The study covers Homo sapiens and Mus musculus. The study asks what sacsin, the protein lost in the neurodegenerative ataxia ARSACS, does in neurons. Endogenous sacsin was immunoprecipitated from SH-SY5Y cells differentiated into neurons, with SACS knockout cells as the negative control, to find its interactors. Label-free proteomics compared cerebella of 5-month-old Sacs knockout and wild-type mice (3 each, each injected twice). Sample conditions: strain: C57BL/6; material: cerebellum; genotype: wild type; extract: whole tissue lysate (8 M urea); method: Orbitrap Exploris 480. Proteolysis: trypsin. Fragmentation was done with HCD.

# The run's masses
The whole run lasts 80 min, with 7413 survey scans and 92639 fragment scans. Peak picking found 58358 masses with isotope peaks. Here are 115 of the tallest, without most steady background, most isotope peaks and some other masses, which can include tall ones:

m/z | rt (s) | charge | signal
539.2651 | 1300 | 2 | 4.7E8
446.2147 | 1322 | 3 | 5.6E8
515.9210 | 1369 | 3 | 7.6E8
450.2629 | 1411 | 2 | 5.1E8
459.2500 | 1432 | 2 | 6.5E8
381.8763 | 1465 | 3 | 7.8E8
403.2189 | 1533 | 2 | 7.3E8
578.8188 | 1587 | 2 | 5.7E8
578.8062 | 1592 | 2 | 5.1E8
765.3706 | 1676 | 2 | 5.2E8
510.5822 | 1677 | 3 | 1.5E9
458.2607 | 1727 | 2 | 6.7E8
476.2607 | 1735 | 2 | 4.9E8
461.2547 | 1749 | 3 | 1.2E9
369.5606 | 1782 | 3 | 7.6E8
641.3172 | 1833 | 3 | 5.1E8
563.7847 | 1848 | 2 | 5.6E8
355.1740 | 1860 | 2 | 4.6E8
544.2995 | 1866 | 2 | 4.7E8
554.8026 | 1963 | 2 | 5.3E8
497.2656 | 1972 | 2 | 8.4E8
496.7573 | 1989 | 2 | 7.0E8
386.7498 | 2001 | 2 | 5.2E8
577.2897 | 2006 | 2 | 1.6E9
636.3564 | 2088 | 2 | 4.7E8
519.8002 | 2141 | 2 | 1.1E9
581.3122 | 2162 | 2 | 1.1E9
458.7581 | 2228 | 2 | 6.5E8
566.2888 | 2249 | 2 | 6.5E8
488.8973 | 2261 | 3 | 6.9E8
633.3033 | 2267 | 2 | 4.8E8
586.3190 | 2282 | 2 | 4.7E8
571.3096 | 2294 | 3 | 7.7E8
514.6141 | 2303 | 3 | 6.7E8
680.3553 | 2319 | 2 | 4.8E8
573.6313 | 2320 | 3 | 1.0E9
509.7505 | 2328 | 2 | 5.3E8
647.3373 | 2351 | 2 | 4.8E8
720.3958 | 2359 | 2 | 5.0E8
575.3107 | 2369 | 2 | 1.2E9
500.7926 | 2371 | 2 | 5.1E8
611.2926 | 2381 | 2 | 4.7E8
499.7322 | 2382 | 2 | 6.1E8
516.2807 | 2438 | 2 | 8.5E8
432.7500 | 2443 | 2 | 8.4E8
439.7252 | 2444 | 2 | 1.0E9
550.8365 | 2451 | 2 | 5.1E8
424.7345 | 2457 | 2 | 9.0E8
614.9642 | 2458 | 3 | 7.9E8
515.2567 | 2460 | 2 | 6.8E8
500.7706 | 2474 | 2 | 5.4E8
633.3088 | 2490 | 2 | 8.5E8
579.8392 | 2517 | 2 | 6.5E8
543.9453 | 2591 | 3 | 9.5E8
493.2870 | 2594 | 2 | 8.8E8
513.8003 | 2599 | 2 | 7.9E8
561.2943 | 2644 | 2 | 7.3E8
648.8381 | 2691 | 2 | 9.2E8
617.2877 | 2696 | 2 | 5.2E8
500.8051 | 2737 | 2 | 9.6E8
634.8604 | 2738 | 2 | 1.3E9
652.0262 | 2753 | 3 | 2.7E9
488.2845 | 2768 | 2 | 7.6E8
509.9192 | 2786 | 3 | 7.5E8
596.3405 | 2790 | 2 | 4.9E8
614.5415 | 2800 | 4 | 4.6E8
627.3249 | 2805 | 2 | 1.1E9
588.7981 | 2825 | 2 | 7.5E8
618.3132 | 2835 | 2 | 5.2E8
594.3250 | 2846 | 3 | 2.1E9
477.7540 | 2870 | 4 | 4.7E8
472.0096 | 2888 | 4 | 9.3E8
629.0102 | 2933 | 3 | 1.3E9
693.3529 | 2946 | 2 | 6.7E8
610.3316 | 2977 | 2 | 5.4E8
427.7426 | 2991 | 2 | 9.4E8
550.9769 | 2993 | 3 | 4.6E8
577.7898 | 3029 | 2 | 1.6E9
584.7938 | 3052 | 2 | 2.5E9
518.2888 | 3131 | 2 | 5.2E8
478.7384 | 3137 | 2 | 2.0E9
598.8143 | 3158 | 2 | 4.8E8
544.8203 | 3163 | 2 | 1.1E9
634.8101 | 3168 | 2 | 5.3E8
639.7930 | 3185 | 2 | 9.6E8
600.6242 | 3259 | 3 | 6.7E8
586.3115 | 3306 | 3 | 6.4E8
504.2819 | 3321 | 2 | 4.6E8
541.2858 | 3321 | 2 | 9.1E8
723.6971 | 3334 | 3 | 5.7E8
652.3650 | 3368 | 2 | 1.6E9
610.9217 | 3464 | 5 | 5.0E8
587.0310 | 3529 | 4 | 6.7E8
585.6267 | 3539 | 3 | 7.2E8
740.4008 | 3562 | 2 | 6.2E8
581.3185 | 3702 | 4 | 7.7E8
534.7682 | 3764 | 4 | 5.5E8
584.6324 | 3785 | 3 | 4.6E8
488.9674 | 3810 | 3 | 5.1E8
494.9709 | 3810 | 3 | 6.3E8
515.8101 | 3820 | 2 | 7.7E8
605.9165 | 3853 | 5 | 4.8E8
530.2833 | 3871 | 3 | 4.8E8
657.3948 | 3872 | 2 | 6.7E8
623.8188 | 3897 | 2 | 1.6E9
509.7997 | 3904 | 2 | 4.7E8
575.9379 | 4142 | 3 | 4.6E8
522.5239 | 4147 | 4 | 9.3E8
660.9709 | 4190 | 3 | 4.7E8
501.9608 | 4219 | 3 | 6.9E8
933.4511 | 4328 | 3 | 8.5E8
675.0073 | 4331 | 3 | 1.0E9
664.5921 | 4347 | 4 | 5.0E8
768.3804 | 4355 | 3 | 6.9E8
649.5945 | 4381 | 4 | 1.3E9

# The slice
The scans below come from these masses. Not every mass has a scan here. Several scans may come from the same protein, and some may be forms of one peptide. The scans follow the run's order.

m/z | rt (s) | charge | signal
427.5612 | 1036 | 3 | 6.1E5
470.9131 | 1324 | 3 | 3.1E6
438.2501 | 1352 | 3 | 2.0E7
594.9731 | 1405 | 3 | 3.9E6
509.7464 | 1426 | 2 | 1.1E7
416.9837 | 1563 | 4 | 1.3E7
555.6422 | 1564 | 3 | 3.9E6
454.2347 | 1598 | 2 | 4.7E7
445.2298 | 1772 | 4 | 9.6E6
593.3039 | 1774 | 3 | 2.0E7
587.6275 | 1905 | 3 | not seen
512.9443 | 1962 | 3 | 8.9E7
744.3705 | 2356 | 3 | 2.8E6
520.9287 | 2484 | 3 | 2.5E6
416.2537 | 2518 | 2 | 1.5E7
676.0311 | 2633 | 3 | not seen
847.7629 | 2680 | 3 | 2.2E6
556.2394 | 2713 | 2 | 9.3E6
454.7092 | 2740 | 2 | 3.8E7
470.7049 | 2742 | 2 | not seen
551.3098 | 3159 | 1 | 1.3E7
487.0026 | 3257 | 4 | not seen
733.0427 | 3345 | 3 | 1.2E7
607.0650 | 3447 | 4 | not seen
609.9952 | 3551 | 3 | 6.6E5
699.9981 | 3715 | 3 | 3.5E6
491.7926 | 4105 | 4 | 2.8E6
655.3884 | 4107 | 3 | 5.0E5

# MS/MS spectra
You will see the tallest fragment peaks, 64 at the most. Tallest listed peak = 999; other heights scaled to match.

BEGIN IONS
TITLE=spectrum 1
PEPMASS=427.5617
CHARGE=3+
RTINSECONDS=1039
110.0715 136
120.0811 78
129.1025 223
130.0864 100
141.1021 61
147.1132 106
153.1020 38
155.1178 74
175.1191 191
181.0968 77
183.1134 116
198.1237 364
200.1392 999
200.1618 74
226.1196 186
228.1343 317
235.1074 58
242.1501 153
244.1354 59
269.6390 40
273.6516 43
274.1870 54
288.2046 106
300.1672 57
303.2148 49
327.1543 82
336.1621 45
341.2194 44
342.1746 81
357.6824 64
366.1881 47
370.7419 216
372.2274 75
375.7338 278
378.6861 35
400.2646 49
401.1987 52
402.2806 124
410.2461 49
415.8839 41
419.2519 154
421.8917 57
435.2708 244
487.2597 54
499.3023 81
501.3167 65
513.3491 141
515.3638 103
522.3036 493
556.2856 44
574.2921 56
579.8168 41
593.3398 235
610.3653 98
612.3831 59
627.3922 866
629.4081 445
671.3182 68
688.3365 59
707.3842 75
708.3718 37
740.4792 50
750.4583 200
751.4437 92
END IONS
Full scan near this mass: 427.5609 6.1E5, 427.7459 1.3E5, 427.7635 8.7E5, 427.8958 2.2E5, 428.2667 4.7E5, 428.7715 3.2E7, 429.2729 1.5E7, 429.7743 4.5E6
Matched peaks:
* 175.1191 = y1+
* 288.2046 = y2+
* 435.2708 = y3+
* 522.3036 = y4+
* 593.3398 = y5+
* 707.3842 = y6+
* 487.2597 = b4+
* 244.1354 = b4++
* 574.2921 = b5+
* 688.3365 = b6+
* 556.2856 = b5-H2O+
* 336.1621 = b6-NH3++
* 120.0811 = imm F
What it could be:
1) RKSDSNASFLR (prob. 99%)

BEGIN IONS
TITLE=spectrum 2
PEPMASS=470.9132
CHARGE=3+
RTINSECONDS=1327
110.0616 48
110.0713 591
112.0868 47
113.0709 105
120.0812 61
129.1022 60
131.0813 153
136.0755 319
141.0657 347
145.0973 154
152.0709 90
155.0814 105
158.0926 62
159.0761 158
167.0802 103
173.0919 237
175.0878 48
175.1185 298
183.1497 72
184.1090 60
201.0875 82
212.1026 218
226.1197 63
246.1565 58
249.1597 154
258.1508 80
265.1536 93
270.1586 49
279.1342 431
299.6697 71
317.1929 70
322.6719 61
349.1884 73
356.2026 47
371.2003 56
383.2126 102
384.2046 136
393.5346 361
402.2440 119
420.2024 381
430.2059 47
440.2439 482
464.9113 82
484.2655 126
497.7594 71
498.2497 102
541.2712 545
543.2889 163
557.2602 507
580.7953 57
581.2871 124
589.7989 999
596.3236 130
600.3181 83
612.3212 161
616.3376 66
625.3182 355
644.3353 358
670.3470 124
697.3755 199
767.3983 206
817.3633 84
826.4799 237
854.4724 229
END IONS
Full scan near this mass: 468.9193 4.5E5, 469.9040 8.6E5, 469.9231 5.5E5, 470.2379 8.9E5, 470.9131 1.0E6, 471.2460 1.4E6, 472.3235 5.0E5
Matched peaks:
* 175.1185 = y1+
* 246.1565 = y2+
* 317.1929 = y3+
* 420.2024 = y4+
* 557.2602 = y5+
* 279.1342 = y5++
* 670.3470 = y6+
* 767.3983 = y7+
* 384.2046 = y7++
* 430.2059 = b4+
* 543.2889 = b5+
* 644.3353 = b6+
* 322.6719 = b6++
* 371.2003 = b7++
* 854.4724 = b8+
* 158.0926 = y1-NH3+
* 616.3376 = a6+
* 826.4799 = a8+
* 464.9113 = parent-H2O+++
* 110.0713 = imm H
* 112.0868 = imm R-NH3
What it could be:
1) TRDGLTPLHCAAR (prob. 99%)

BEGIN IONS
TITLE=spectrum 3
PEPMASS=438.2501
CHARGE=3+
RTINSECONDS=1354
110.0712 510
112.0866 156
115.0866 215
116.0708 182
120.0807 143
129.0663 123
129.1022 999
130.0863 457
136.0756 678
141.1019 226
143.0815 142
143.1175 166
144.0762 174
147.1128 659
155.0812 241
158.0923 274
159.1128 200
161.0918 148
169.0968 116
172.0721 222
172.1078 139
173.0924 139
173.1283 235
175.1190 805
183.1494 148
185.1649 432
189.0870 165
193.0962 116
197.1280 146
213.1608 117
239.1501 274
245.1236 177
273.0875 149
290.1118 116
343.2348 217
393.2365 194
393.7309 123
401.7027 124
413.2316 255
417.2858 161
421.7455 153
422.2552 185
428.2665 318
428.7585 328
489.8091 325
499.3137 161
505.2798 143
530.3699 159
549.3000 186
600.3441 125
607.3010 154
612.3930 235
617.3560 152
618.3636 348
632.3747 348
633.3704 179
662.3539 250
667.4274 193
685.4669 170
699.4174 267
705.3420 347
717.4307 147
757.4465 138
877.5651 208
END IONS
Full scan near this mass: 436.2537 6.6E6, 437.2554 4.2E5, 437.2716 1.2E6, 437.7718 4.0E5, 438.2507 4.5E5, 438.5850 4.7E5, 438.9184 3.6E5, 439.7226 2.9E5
Matched peaks:
* 147.1128 = y1+
* 417.2858 = y4+
* 530.3699 = y5+
* 667.4274 = y6+
* 877.5651 = y8+
* 489.8091 = y9++
* 172.0721 = b2+
* 129.1022 = y1-H2O+
* 130.0863 = y1-NH3+
* 144.0762 = a2+
* 110.0712 = imm H
* 136.0756 = imm Y
What it could be:
1) NGYTPLHIAAKK (prob. 99%)

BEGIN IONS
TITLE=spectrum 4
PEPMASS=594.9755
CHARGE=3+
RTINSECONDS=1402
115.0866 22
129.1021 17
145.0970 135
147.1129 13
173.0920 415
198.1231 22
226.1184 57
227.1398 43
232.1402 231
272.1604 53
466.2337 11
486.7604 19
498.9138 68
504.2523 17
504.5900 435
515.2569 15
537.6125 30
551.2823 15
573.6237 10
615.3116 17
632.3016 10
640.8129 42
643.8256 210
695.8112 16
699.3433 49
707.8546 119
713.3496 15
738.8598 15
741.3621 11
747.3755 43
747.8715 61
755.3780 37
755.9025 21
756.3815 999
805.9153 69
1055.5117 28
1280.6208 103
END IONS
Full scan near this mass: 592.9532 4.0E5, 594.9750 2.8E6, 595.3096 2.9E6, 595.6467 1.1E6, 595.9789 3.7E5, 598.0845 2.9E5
Matched peaks:
* 232.1402 = y2+
* 515.2569 = y5+
* 486.7604 = y9++
* 551.2823 = y10++
* 615.3116 = y11++
* 643.8256 = y12++
* 707.8546 = y13++
* 756.3815 = y14++
* 504.5900 = y14+++
* 805.9153 = y15++
* 537.6125 = y15+++
* 173.0920 = b2+
* 272.1604 = b3+
* 741.3621 = y7-NH3+
* 699.3433 = y13-NH3++
* 747.3755 = y14-H2O++
* 747.8715 = y14-NH3++
* 145.0970 = a2+
* 198.1231 = internal PQ-CO
* 226.1184 = internal PQ
What it could be:
1) TAVPQGQETLSRAPDGR (prob. 99%)

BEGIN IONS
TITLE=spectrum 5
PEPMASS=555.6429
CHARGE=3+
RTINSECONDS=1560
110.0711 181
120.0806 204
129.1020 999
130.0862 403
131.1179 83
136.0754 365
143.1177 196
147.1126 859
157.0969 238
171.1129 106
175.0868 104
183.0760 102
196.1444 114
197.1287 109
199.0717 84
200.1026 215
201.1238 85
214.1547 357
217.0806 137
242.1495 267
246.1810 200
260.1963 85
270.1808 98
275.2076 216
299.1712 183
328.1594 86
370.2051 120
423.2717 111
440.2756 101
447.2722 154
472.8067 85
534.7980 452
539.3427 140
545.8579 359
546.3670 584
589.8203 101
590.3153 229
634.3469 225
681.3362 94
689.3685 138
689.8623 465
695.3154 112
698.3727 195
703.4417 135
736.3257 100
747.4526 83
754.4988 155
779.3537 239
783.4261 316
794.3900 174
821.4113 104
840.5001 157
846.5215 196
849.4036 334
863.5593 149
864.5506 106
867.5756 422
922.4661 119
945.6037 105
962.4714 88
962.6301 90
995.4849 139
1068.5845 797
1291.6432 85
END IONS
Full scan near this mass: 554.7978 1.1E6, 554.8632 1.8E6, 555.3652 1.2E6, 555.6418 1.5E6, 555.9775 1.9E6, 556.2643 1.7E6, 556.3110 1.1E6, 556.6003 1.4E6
Matched peaks:
* 147.1126 = y1+
* 275.2076 = y2+
* 840.5001 = y7+
* 1068.5845 = y9+
* 534.7980 = y9++
* 634.3469 = y11++
* 698.3727 = y12++
* 783.4261 = y14++
* 157.0969 = b2+
* 270.1808 = b3+
* 1291.6432 = b12+
* 130.0862 = y1-NH3+
* 589.8203 = y10-H2O++
* 590.3153 = y10-NH3++
* 689.3685 = y12-H2O++
* 689.8623 = y12-NH3++
* 129.1020 = a2+
* 143.1177 = internal GL-CO
* 171.1129 = internal GL
* 199.0717 = internal SE-H2O
* 200.1026 = internal QA
* 214.1547 = internal LQ-CO
* 217.0806 = internal SE
* 242.1495 = internal LQ
* 299.1712 = internal GLQ
* 328.1594 = internal QAQ
* 370.2051 = internal GLQA
* 695.3154 = internal PMHSEL
* 110.0711 = imm H
What it could be:
1) VGLQAQPMHSELVKK (prob. 99%)

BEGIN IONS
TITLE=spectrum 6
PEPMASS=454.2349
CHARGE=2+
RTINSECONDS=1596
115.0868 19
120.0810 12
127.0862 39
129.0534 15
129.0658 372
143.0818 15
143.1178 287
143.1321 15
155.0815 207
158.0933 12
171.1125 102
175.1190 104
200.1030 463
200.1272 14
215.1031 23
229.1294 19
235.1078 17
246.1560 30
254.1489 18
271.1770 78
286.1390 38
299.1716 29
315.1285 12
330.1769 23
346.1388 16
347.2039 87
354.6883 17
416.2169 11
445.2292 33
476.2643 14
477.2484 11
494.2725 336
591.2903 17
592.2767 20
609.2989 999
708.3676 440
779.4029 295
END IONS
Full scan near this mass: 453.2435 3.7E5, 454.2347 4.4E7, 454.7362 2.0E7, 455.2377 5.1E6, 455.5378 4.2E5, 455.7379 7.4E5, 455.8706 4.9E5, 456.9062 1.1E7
Matched peaks:
* 175.1190 = y1+
* 246.1560 = y2+
* 347.2039 = y3+
* 494.2725 = y4+
* 609.2989 = y5+
* 708.3676 = y6+
* 354.6883 = y6++
* 779.4029 = y7+
* 129.0658 = b2+
* 200.1030 = b3+
* 299.1716 = b4+
* 158.0933 = y1-NH3+
* 229.1294 = y2-NH3+
* 330.1769 = y3-NH3+
* 476.2643 = y4-H2O+
* 477.2484 = y4-NH3+
* 591.2903 = y5-H2O+
* 592.2767 = y5-NH3+
* 271.1770 = a4+
* 445.2292 = parent-H2O++
* 115.0868 = internal AA-CO
* 143.0818 = internal AA
* 143.1178 = internal AV-CO
* 171.1125 = internal AV
* 215.1031 = internal VD
* 286.1390 = internal AVD
* 120.0810 = imm F
What it could be:
1) GAAVDFTAR (prob. 99%)

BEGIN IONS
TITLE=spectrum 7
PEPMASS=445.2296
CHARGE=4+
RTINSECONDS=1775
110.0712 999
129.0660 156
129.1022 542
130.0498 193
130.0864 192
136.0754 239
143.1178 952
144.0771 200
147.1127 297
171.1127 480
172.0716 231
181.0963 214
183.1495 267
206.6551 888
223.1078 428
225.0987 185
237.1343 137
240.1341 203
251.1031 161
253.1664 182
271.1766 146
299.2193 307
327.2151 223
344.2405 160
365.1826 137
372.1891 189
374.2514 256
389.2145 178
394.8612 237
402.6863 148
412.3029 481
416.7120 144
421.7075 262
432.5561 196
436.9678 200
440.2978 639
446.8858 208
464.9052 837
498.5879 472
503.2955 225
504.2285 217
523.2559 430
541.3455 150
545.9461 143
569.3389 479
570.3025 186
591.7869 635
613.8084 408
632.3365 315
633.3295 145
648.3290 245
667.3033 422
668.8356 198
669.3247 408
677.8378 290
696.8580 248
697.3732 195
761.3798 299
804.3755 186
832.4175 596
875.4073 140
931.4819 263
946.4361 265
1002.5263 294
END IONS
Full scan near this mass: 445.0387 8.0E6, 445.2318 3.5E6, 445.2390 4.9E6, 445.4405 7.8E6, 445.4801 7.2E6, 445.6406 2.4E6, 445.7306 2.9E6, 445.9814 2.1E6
Matched peaks:
* 147.1127 = y1+
* 389.2145 = y3+
* 667.3033 = y5+
* 804.3755 = y6+
* 402.6863 = y6++
* 875.4073 = y7+
* 946.4361 = y8+
* 523.2559 = y9++
* 591.7869 = y10++
* 394.8612 = y10+++
* 648.3290 = y11++
* 432.5561 = y11+++
* 696.8580 = y12++
* 464.9052 = y12+++
* 498.5879 = y13+++
* 172.0716 = b2+
* 129.1022 = y1-H2O+
* 130.0864 = y1-NH3+
* 372.1891 = y3-NH3+
* 144.0771 = a2+
* 110.0712 = imm H
* 136.0754 = imm Y
What it could be:
1) NGLTPLHVAAHYDNQK (prob. 99%)
Probably co-isolated: LRGIEQAVQSHAVAEEEARK (5+, m/z 445.04): b3+ 327.2151, y3+ 374.2514, b4+ 440.2978, y4+ 503.2955, b5+ 569.3389, y5+ 632.3365, y6+ 761.3798, y7+ 832.4175, y8+ 931.4819, y9+ 1002.5263

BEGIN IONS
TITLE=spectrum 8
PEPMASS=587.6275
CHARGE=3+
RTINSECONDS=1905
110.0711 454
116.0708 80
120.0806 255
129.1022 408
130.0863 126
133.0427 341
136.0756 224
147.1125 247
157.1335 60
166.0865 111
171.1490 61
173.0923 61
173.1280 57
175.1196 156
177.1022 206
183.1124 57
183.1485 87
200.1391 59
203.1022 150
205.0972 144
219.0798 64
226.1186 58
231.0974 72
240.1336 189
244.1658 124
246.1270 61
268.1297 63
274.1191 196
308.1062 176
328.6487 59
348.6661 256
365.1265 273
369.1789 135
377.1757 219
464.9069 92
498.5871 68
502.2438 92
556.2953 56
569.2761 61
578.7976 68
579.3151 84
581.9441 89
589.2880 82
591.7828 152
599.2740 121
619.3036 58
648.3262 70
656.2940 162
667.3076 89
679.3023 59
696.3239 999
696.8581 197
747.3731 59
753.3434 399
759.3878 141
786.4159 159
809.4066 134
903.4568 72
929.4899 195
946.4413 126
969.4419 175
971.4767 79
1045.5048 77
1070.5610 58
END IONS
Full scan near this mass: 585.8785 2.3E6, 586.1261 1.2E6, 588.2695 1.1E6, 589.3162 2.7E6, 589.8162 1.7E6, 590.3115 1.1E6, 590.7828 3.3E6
Relative to scan 7, this peptide measures about 17.03 Da lighter. The peaks in common include scan 7's y1+, y5+, y8+, y10++, y11++, y12++ and y13+++.
Matched peaks:
* 147.1125 = y1+
* 667.3076 = y5+
* 946.4413 = y8+
* 1045.5048 = y9+
* 591.7828 = y10++
* 648.3262 = y11++
* 696.8581 = y12++
* 747.3731 = y13++
* 498.5871 = y13+++
* 268.1297 = b3+
* 369.1789 = b4+
* 579.3151 = b6+
* 129.1022 = y1-H2O+
* 130.0863 = y1-NH3+
* 240.1336 = a3+
* 581.9441 = parent-NH3+++
* 110.0711 = imm H
* 136.0756 = imm Y
What it could be:
1) N[-17.0265]GLTPLHVAAHYDNQK (prob. 70%)
2) something unlisted (prob. 30%)

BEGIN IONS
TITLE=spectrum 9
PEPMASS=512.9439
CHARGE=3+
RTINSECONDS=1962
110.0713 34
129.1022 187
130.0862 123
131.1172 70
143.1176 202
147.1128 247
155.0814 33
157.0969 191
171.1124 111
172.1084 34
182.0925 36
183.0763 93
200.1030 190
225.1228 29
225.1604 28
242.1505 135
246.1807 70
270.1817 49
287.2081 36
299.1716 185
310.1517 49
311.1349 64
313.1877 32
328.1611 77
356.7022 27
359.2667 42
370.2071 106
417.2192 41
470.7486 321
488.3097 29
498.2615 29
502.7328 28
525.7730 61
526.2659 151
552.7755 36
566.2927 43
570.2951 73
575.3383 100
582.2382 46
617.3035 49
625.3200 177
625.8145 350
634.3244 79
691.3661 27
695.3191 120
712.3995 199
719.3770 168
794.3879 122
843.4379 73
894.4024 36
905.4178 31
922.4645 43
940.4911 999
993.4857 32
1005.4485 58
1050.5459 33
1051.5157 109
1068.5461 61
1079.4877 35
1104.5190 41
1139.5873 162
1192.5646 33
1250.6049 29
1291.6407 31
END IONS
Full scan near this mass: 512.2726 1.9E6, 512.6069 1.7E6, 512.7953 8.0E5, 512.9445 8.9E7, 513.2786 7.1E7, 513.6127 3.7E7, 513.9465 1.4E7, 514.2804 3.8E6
Compared with scan 5, the neutral mass is about 128.10 Da lighter. Shared peaks include scan 5's b2+, b3+, b12+ and y1+. Moved by the same mass, divided by the ion's charge: that scan's y7+ to 712.3995 (y6+ here), y9+ to 940.4911 (y8+ here), y9++ to 470.7486 (y8++ here), y11++ to 570.2951 (y10++ here), y12++ to 634.3244 (y11++ here).
Matched peaks:
* 147.1128 = y1+
* 246.1807 = y2+
* 359.2667 = y3+
* 488.3097 = y4+
* 575.3383 = y5+
* 712.3995 = y6+
* 356.7022 = y6++
* 843.4379 = y7+
* 940.4911 = y8+
* 470.7486 = y8++
* 1068.5461 = y9+
* 1139.5873 = y10+
* 570.2951 = y10++
* 634.3244 = y11++
* 719.3770 = y13++
* 157.0969 = b2+
* 270.1817 = b3+
* 1291.6407 = b12+
* 130.0862 = y1-NH3+
* 1050.5459 = y9-H2O+
* 1051.5157 = y9-NH3+
* 525.7730 = y9-H2O++
* 526.2659 = y9-NH3++
* 1250.6049 = y11-NH3+
* 625.3200 = y11-H2O++
* 625.8145 = y11-NH3++
* 129.1022 = a2+
* 143.1176 = internal GL-CO
* 171.1124 = internal GL
* 172.1084 = internal QA-CO
* 200.1030 = internal QA
* 242.1505 = internal LQ
* 299.1716 = internal GLQ
* 313.1877 = internal LQA
* 328.1611 = internal QAQ
* 370.2071 = internal GLQA
* 695.3191 = internal PMHSEL
* 110.0713 = imm H
What it could be:
1) VGLQAQPMHSELVK (prob. 99%)

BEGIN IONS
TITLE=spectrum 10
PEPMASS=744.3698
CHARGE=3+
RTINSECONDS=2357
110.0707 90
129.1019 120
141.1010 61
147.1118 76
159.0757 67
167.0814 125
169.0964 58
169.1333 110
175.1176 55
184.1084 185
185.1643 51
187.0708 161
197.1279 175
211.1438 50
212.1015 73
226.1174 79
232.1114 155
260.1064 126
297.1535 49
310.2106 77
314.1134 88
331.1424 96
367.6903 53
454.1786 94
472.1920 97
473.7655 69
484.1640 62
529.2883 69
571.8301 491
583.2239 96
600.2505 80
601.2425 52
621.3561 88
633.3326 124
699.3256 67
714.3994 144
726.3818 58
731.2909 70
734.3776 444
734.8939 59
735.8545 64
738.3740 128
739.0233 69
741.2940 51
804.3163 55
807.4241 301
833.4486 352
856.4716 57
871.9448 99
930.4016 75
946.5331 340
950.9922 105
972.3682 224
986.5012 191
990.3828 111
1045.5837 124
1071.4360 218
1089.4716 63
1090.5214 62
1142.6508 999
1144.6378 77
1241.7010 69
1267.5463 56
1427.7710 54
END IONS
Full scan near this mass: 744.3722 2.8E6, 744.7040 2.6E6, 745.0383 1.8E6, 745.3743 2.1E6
Matched peaks:
* 147.1118 = y1+
* 633.3326 = y5+
* 734.3776 = y6+
* 367.6903 = y6++
* 833.4486 = y7+
* 946.5331 = y8+
* 473.7655 = y8++
* 1045.5837 = y9+
* 1142.6508 = y10+
* 571.8301 = y10++
* 1241.7010 = y11+
* 621.3561 = y11++
* 1427.7710 = y13+
* 714.3994 = y13++
* 807.4241 = y15++
* 871.9448 = y16++
* 950.9922 = y18++
* 986.5012 = y19++
* 260.1064 = b2+
* 331.1424 = b3+
* 804.3163 = b8+
* 990.3828 = b10+
* 1089.4716 = b11+
* 129.1019 = y1-H2O+
* 314.1134 = b3-NH3+
* 472.1920 = b5-NH3+
* 600.2505 = b6-H2O+
* 972.3682 = b10-H2O+
* 1071.4360 = b11-H2O+
* 1267.5463 = b13-H2O+
* 232.1114 = a2+
* 738.3740 = parent-H2O+++
* 159.0757 = internal GT
* 169.1333 = internal VP-CO
* 187.0708 = internal EG
* 197.1279 = internal VP
* 310.2106 = internal PVL
What it could be:
1) QMAGTEGEGEVPVLVTSENRK (prob. 99%)

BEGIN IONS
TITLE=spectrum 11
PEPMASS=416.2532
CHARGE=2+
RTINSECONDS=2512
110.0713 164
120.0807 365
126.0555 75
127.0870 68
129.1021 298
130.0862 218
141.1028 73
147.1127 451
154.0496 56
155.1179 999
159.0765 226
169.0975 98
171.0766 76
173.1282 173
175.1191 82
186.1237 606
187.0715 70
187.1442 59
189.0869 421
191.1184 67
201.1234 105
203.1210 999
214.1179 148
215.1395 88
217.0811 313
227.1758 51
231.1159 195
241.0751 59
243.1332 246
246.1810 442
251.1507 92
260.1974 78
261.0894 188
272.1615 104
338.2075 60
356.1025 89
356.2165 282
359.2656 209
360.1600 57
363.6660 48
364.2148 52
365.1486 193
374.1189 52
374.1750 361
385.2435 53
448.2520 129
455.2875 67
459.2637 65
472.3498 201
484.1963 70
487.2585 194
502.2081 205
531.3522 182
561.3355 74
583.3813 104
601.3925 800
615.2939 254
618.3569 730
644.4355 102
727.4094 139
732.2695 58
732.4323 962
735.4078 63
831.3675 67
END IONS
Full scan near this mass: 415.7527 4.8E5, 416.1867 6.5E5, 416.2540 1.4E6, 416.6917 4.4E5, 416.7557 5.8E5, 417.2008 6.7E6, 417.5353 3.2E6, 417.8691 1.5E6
Matched peaks:
* 147.1127 = y1+
* 246.1810 = y2+
* 359.2656 = y3+
* 472.3498 = y4+
* 601.3925 = y5+
* 732.4323 = y6+
* 231.1159 = b2+
* 360.1600 = b3+
* 129.1021 = y1-H2O+
* 130.0862 = y1-NH3+
* 583.3813 = y5-H2O+
* 203.1210 = a2+
* 338.2075 = internal ELL-H2O
* 356.2165 = internal ELL
* 374.1750 = internal MEL
* 455.2875 = internal ELLV
* 487.2585 = internal MELL
What it could be:
1) VMELLVK (prob. 99%)

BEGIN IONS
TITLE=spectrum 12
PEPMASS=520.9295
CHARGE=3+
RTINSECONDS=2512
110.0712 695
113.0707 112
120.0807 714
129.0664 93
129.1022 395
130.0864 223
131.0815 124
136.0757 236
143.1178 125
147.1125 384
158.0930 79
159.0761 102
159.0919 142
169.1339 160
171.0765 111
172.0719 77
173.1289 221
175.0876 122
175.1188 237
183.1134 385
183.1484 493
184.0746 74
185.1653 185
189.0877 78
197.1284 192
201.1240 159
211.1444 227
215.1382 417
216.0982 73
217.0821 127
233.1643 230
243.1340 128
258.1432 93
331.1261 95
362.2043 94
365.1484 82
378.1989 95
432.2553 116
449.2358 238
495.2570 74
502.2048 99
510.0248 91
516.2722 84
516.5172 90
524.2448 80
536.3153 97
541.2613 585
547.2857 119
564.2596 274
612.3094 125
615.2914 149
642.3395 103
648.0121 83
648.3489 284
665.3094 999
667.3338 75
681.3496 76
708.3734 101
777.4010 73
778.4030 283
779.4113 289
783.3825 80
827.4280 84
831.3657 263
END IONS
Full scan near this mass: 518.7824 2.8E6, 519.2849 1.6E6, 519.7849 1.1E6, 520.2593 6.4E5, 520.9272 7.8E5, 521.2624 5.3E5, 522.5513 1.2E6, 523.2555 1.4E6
Matched peaks:
* 147.1125 = y1+
* 362.2043 = y3+
* 449.2358 = y4+
* 564.2596 = y5+
* 665.3094 = y6+
* 778.4030 = y7+
* 243.1340 = b2+
* 783.3825 = b7+
* 129.1022 = y1-H2O+
* 130.0864 = y1-NH3+
* 258.1432 = y2-NH3+
* 536.3153 = b5-H2O+
* 215.1382 = a2+
* 331.1261 = internal TND
* 541.2613 = internal PITND
What it could be:
1) ELPITNDITDSSQK (prob. 99%)

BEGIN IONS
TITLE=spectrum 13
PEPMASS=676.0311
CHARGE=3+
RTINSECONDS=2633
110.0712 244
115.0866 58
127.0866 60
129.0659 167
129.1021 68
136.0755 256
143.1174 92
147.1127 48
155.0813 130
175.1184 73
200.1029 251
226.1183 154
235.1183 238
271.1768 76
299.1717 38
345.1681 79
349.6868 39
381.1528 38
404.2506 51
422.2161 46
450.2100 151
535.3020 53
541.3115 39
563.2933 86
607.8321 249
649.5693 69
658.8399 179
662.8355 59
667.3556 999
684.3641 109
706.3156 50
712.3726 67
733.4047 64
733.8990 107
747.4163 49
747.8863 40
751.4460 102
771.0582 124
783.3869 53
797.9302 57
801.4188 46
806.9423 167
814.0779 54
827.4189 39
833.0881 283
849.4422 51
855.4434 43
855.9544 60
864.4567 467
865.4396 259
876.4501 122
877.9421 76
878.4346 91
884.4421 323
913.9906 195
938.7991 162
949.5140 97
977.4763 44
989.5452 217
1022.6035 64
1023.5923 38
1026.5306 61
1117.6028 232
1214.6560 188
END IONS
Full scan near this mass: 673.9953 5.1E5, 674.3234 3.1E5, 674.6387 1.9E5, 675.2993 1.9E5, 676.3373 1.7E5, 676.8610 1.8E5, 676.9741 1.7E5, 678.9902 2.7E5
Relative to scan 6, this peptide measures about 1118.62 Da heavier. Recurring here: that scan's b2+, b3+ and b4+. Moved by the same mass, divided by the ion's charge: that scan's y6++ to 913.9906 (y17++ here).
Matched peaks:
* 147.1127 = y1+
* 404.2506 = y4+
* 541.3115 = y5+
* 751.4460 = y7+
* 1022.6035 = y10+
* 733.4047 = y14++
* 806.9423 = y15++
* 864.4567 = y16++
* 913.9906 = y17++
* 949.5140 = y18++
* 129.0659 = b2+
* 200.1029 = b3+
* 299.1717 = b4+
* 129.1021 = y1-H2O+
* 271.1768 = a4+
* 110.0712 = imm H
What it could be:
1) GAAVDFTARN[+0.9840]GITPLHVASK (prob. 95%)

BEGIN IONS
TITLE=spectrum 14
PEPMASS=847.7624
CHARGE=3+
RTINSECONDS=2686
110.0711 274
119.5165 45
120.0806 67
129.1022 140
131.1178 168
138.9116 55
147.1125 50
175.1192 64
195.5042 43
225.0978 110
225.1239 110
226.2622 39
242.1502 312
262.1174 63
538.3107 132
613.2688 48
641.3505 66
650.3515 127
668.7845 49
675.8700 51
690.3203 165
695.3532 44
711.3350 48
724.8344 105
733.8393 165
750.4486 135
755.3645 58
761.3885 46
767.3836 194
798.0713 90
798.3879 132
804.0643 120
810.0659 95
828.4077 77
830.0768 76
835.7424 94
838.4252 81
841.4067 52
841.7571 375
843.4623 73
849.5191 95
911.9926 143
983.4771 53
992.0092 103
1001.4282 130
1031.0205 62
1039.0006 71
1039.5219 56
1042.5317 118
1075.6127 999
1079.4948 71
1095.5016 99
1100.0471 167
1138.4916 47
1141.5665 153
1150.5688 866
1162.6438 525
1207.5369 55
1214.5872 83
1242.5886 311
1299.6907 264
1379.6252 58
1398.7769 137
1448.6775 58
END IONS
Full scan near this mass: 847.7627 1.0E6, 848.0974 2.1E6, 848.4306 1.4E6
Matched peaks:
* 175.1192 = y1+
* 750.4486 = y6+
* 849.5191 = y7+
* 1075.6127 = y9+
* 538.3107 = y9++
* 1162.6438 = y10+
* 650.3515 = y11++
* 1398.7769 = y12+
* 843.4623 = y15++
* 911.9926 = y16++
* 992.0092 = y17++
* 1042.5317 = y18++
* 1100.0471 = y19++
* 1150.5688 = y20++
* 767.3836 = y20+++
* 1214.5872 = y21++
* 810.0659 = y21+++
* 242.1502 = b2+
* 1242.5886 = b11+
* 1379.6252 = b12+
* 690.3203 = b12++
* 733.8393 = b13++
* 641.3505 = y11-H2O++
* 1141.5665 = y20-H2O++
* 225.1239 = b2-NH3+
* 724.8344 = b13-H2O++
* 841.7571 = parent-H2O+++
* 225.0978 = internal HS
* 110.0711 = imm H
What it could be:
1) IQTDTC[+57.0215]HSTVVHSPEVYSVIIR (prob. 99%)

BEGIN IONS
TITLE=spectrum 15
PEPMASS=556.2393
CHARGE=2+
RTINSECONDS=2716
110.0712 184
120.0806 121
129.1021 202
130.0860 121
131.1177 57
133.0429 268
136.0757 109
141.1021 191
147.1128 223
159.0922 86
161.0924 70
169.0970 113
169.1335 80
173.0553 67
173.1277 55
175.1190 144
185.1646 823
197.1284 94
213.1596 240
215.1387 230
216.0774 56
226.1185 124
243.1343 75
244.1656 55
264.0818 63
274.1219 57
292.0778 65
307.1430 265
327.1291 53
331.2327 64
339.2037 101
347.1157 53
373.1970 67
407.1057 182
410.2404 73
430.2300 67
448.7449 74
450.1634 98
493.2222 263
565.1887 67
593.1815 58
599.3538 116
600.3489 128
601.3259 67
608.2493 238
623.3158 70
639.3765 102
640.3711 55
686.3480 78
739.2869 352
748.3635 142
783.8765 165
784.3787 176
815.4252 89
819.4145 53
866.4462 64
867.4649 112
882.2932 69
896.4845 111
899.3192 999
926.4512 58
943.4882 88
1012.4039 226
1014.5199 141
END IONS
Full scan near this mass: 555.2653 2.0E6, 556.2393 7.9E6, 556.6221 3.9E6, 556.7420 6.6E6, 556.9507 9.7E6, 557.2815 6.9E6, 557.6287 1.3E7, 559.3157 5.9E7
Matched peaks:
* 147.1128 = y1+
* 307.1430 = y2+
* 493.2222 = y3+
* 608.2493 = y4+
* 739.2869 = y5+
* 899.3192 = y6+
* 450.1634 = y6++
* 1012.4039 = y7+
* 213.1596 = b2+
* 129.1021 = y1-H2O+
* 130.0860 = y1-NH3+
* 882.2932 = y6-NH3+
* 185.1646 = a2+
* 264.0818 = internal C[+57.0215]M-CO
* 274.1219 = internal LC[+57.0215]
* 292.0778 = internal C[+57.0215]M
* 347.1157 = internal WC[+57.0215]
* 407.1057 = internal C[+57.0215]MD
* 593.1815 = internal C[+57.0215]MDW
* 133.0429 = imm C(cam)
* 159.0922 = imm W
What it could be:
1) VLC[+57.0215]MDWC[+57.0215]K (prob. 99%)

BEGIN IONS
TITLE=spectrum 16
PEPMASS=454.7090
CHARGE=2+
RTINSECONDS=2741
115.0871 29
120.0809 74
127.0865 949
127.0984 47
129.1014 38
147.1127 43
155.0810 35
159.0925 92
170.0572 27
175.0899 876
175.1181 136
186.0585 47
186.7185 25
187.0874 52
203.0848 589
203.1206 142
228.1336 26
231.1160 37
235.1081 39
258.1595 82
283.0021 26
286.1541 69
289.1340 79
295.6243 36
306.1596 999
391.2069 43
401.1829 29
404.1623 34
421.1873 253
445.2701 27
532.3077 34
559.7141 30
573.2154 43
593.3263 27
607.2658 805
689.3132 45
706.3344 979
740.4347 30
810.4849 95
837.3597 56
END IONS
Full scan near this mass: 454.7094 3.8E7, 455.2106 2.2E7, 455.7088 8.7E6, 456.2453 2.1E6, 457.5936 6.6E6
Matched peaks:
* 175.1181 = y1+
* 306.1596 = y2+
* 421.1873 = y3+
* 607.2658 = y4+
* 706.3344 = y5+
* 203.0848 = b2+
* 289.1340 = y2-NH3+
* 404.1623 = y3-NH3+
* 295.6243 = y4-NH3++
* 689.3132 = y5-NH3+
* 175.0899 = a2+
* 203.1206 = internal MV-CO
* 231.1160 = internal MV
* 258.1595 = internal VW-CO
* 286.1541 = internal VW
* 401.1829 = internal VWD
* 159.0925 = imm W
What it could be:
1) AMVWDMR (prob. 99%)

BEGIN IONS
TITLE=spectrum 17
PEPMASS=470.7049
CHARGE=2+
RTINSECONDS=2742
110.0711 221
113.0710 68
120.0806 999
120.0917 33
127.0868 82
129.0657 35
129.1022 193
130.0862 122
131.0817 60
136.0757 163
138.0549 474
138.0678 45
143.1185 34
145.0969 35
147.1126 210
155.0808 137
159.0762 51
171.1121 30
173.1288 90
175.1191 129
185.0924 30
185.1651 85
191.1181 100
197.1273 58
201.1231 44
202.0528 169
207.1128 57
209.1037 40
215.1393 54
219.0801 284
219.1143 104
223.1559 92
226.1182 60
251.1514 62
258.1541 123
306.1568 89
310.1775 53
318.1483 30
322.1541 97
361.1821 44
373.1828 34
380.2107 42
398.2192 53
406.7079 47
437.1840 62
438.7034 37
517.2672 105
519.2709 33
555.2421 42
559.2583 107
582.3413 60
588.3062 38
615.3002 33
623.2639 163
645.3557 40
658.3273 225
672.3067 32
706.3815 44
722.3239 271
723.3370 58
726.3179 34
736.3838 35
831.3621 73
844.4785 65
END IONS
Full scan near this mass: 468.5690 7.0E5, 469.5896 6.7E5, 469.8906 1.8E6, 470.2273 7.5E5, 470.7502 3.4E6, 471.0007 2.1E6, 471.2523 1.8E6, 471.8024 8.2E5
Matched peaks:
* 175.1191 = y1+
* 322.1541 = y2+
* 437.1840 = y3+
* 623.2639 = y4+
* 722.3239 = y5+
* 219.0801 = b2+
* 318.1483 = b3+
* 258.1541 = y2-CH4SO+
* 373.1828 = y3-CH4SO+
* 658.3273 = y5-CH4SO+
* 155.0808 = b2-CH4SO+
* 438.7034 = parent-CH4SO++
What it could be:
1) AM[+15.9949]VWDM[+15.9949]R (prob. 99%)

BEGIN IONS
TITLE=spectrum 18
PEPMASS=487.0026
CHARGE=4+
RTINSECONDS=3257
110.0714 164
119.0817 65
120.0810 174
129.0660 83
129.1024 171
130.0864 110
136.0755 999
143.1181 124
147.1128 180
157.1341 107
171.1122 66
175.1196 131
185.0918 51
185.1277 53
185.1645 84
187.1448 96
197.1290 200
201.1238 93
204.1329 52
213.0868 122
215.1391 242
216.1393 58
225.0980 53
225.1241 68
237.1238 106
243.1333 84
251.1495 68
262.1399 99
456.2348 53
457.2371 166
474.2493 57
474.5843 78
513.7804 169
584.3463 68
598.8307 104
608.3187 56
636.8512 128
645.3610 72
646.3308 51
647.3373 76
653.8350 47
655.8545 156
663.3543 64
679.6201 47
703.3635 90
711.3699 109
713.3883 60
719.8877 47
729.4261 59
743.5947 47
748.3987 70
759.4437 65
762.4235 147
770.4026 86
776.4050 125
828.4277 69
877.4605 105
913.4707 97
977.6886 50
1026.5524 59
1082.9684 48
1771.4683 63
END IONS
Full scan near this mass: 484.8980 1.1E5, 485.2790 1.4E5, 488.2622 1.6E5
Matched peaks:
* 147.1128 = y1+
* 645.3610 = y5+
* 776.4050 = y6+
* 913.4707 = y7+
* 457.2371 = y7++
* 1026.5524 = y8+
* 513.7804 = y8++
* 598.8307 = y10++
* 655.8545 = y11++
* 719.8877 = y12++
* 770.4026 = y13++
* 243.1333 = b2+
* 129.1024 = y1-H2O+
* 130.0864 = y1-NH3+
* 647.3373 = y11-NH3++
* 711.3699 = y12-NH3++
* 225.1241 = b2-H2O+
* 215.1391 = a2+
* 143.1181 = internal GI-CO
* 171.1122 = internal GI
* 251.1495 = internal LH
* 110.0714 = imm H
* 136.0755 = imm Y
What it could be:
1) ELYTQNGILHMLDRNK (prob. 99%)

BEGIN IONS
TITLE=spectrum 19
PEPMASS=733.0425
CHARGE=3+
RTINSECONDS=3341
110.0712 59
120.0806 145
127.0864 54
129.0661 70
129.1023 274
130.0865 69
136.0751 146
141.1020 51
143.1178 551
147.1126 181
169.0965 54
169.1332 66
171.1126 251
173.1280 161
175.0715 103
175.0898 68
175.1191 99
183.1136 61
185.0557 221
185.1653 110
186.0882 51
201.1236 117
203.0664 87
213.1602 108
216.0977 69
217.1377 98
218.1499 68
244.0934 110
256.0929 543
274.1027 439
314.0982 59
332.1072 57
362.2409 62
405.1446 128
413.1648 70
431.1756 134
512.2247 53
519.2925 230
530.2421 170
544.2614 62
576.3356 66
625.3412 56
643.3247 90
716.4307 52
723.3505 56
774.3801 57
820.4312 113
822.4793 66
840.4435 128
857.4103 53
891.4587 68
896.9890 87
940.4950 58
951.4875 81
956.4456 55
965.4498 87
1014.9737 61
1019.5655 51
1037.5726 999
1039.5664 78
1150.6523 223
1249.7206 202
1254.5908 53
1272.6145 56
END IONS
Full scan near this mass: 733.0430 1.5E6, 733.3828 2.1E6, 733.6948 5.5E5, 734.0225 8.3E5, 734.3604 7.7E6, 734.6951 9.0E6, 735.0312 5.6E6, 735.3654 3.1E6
Matched peaks:
* 147.1126 = y1+
* 218.1499 = y2+
* 716.4307 = y7+
* 1037.5726 = y10+
* 519.2925 = y10++
* 1150.6523 = y11+
* 1249.7206 = y12+
* 840.4435 = y16++
* 896.9890 = y17++
* 203.0664 = b2+
* 274.1027 = b3+
* 405.1446 = b4+
* 129.1023 = y1-H2O+
* 130.0865 = y1-NH3+
* 201.1236 = y2-NH3+
* 1019.5655 = y10-H2O+
* 185.0557 = b2-H2O+
* 256.0929 = b3-H2O+
* 175.0715 = a2+
* 185.1653 = internal VI-CO
* 213.1602 = internal VI
* 314.0982 = internal DDT-H2O
* 332.1072 = internal DDT
* 431.1756 = internal DDTV
* 110.0712 = imm H
What it could be:
1) DSAMIDDTVVIPSHQVSALAK (prob. 99%)

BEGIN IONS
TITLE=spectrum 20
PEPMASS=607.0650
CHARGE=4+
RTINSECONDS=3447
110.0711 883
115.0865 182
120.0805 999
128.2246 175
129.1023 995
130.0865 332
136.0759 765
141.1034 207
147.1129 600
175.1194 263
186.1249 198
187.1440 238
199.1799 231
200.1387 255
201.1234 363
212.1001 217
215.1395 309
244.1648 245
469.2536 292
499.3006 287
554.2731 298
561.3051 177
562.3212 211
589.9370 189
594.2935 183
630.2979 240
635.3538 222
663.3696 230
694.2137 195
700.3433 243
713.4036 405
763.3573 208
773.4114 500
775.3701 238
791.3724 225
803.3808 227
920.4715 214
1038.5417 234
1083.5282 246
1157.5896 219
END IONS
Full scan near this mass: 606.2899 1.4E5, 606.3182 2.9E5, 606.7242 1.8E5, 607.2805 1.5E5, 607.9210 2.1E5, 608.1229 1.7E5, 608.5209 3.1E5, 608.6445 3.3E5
Matched peaks:
* 147.1129 = y1+
* 562.3212 = y5+
* 663.3696 = y6+
* 920.4715 = y9+
* 1083.5282 = y10+
* 630.2979 = b5+
* 129.1023 = y1-H2O+
* 130.0865 = y1-NH3+
* 136.0759 = imm Y
What it could be:
1) KNQMQIASTLLNYGAETNTVTK (prob. 90%)

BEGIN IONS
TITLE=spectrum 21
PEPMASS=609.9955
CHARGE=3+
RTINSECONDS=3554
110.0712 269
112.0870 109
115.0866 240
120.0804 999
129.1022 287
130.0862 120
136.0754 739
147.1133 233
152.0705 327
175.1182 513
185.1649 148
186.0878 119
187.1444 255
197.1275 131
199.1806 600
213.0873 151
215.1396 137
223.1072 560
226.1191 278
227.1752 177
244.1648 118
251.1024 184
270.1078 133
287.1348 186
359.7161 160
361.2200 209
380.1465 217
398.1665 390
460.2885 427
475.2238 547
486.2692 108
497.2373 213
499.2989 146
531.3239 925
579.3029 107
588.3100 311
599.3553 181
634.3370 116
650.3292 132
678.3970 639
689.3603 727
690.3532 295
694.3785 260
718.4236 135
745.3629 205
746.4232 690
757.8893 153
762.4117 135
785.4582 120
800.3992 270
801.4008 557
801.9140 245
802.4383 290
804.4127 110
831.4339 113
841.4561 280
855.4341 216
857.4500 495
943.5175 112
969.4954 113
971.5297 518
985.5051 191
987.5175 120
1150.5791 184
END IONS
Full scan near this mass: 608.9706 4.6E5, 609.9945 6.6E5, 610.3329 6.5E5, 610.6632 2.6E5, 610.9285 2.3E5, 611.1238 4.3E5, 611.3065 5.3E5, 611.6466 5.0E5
Matched peaks: no ion series assigned
What it could be: no peptide assigned

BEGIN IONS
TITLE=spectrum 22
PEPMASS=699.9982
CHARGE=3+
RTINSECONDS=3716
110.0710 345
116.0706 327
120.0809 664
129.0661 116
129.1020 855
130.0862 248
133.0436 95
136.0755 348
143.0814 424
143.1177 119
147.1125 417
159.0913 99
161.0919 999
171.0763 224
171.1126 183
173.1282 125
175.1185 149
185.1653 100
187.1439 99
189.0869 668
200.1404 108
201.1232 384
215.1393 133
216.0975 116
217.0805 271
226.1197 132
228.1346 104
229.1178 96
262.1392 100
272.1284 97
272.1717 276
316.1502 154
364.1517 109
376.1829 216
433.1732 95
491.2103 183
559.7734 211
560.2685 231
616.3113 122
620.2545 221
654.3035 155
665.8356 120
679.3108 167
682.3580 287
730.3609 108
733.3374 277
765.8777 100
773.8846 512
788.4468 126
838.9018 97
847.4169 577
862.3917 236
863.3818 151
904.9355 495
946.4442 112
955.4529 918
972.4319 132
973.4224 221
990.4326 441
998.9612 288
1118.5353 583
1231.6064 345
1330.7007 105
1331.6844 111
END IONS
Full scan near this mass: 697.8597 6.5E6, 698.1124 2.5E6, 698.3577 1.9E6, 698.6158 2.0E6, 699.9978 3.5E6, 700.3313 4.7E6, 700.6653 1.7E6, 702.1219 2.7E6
Matched peaks:
* 147.1125 = y1+
* 262.1392 = y2+
* 376.1829 = y3+
* 491.2103 = y4+
* 620.2545 = y5+
* 733.3374 = y6+
* 862.3917 = y7+
* 990.4326 = y8+
* 1118.5353 = y9+
* 559.7734 = y9++
* 1231.6064 = y10+
* 616.3113 = y10++
* 1330.7007 = y11+
* 665.8356 = y11++
* 730.3609 = y12++
* 773.8846 = y13++
* 847.4169 = y14++
* 904.9355 = y15++
* 955.4529 = y16++
* 998.9612 = y17++
* 189.0869 = b2+
* 129.1020 = y1-H2O+
* 130.0862 = y1-NH3+
* 972.4319 = y8-H2O+
* 973.4224 = y8-NH3+
* 838.9018 = y14-NH3++
* 946.4442 = y16-H2O++
* 171.0763 = b2-H2O+
* 272.1284 = b3-H2O+
* 161.0919 = a2+
* 201.1232 = internal EV-CO
* 217.0805 = internal TD
* 229.1178 = internal EV
* 316.1502 = internal SEV
* 364.1517 = internal TDF
* 120.0809 = imm F
What it could be:
1) TSTDFSEVIKQELEDNDK (prob. 99%)

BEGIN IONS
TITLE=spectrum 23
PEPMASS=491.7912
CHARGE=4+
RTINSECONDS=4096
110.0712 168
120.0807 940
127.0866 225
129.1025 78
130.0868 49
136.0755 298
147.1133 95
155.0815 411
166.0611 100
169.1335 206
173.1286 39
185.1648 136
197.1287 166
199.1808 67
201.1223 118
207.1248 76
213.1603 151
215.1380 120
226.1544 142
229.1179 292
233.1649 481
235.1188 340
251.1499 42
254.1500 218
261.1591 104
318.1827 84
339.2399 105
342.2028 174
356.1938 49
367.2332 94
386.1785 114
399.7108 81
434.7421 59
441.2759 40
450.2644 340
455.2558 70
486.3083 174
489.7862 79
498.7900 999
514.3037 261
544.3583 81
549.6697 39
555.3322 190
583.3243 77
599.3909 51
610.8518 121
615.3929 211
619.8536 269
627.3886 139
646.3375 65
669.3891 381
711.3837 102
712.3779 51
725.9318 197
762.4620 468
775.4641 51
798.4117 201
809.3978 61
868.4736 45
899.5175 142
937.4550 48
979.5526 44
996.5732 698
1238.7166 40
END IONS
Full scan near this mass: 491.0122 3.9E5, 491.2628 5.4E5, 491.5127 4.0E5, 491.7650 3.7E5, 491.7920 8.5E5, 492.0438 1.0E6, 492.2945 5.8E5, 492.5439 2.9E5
Matched peaks:
* 147.1133 = y1+
* 544.3583 = y5+
* 615.3929 = y6+
* 762.4620 = y7+
* 899.5175 = y8+
* 450.2644 = y8++
* 996.5732 = y9+
* 498.7900 = y9++
* 555.3322 = y10++
* 1238.7166 = y11+
* 619.8536 = y11++
* 669.3891 = y12++
* 725.9318 = y13++
* 775.4641 = y14++
* 549.6697 = y15+++
* 261.1591 = b2+
* 318.1827 = b3+
* 514.3037 = b5+
* 627.3886 = b6+
* 129.1025 = y1-H2O+
* 130.0868 = y1-NH3+
* 979.5526 = y9-NH3+
* 610.8518 = y11-H2O++
* 233.1649 = a2+
* 486.3083 = a5+
* 599.3909 = a6+
* 127.0866 = internal GP-CO
* 155.0815 = internal GP
* 169.1335 = internal PV-CO
* 185.1648 = internal VI-CO
* 197.1287 = internal PV
* 201.1223 = internal VE-CO
* 207.1248 = internal PH-CO
* 213.1603 = internal VI
* 229.1179 = internal VE
* 235.1188 = internal PH
* 254.1500 = internal GPV
* 342.2028 = internal IVE
* 367.2332 = internal LGPV
* 110.0712 = imm H
* 120.0807 = imm F
What it could be:
1) FLGPVIVEIPHFAALRGK (prob. 99%)
Probably co-isolated: TFHIFYQLLSGAGEHLK (4+, m/z 491.01): y5+ 583.3243, b5+ 646.3375, y7+ 711.3837, y8+ 798.4117, b6+ 809.3978, b7+ 937.4550

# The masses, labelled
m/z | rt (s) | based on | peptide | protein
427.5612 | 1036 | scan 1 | RKSDSNASFLR | a variant or close relative of Ank2
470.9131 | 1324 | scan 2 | TRDGLTPLHCAAR | Ank2
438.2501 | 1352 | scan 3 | NGYTPLHIAAKK | Ank2 (or a close relative)
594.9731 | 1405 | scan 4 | TAVPQGQETLSRAPDGR | Ank2
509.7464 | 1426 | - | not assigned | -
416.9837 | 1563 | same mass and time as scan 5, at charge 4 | VGLQAQPMHSELVKK | Ank2
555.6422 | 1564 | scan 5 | VGLQAQPMHSELVKK | Ank2
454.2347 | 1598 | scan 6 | GAAVDFTAR | Ank2
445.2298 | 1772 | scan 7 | NGLTPLHVAAHYDNQK | Ank2
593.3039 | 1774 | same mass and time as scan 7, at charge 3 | NGLTPLHVAAHYDNQK | Ank2
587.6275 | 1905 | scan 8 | N[-17.0265]GLTPLHVAAHYDNQK (uncertain) | Ank2, if the peptide is right
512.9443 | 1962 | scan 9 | VGLQAQPMHSELVK | Ank2
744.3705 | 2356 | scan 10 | QMAGTEGEGEVPVLVTSENRK | Ank2
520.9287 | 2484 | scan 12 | ELPITNDITDSSQK | Ank2
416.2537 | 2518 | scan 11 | VMELLVK | Ank2
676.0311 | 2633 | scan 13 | GAAVDFTARN[+0.9840]GITPLHVASK | Ank2
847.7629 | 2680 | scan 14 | IQTDTC[+57.0215]HSTVVHSPEVYSVIIR | Ank2
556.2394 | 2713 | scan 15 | VLC[+57.0215]MDWC[+57.0215]K | Gnb5
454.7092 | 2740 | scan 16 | AMVWDMR | Gnb5
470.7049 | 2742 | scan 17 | AM[+15.9949]VWDM[+15.9949]R | Gnb5
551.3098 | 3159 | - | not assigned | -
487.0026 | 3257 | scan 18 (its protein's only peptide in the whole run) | ELYTQNGILHMLDRNK | Ssu72 (rests on one peptide)
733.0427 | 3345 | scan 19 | DSAMIDDTVVIPSHQVSALAK | Ank2
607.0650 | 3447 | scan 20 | KNQMQIASTLLNYGAETNTVTK | Ank2
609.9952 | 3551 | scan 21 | not assigned | -
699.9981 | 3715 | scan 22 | TSTDFSEVIKQELEDNDK | Ank2
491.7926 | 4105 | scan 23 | FLGPVIVEIPHFAALRGK | Ank2
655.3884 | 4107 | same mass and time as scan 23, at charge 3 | FLGPVIVEIPHFAALRGK | Ank2

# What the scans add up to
- Scans 1, 2, 3, 4, 5, 6, 7, 9, 10, 11, 12, 13, 14, 19, 20, 22 and 23: 17 peptides of Ankyrin-2 (Ank2, Q8C8R3) or of its close relatives. Scan 8 may belong here too.
- Scans 15, 16 and 17: 2 peptides of Guanine nucleotide-binding protein subunit beta-5 (Gnb5, P62881). These scans cover residues 108-115 and 263-269 of its 395 residues.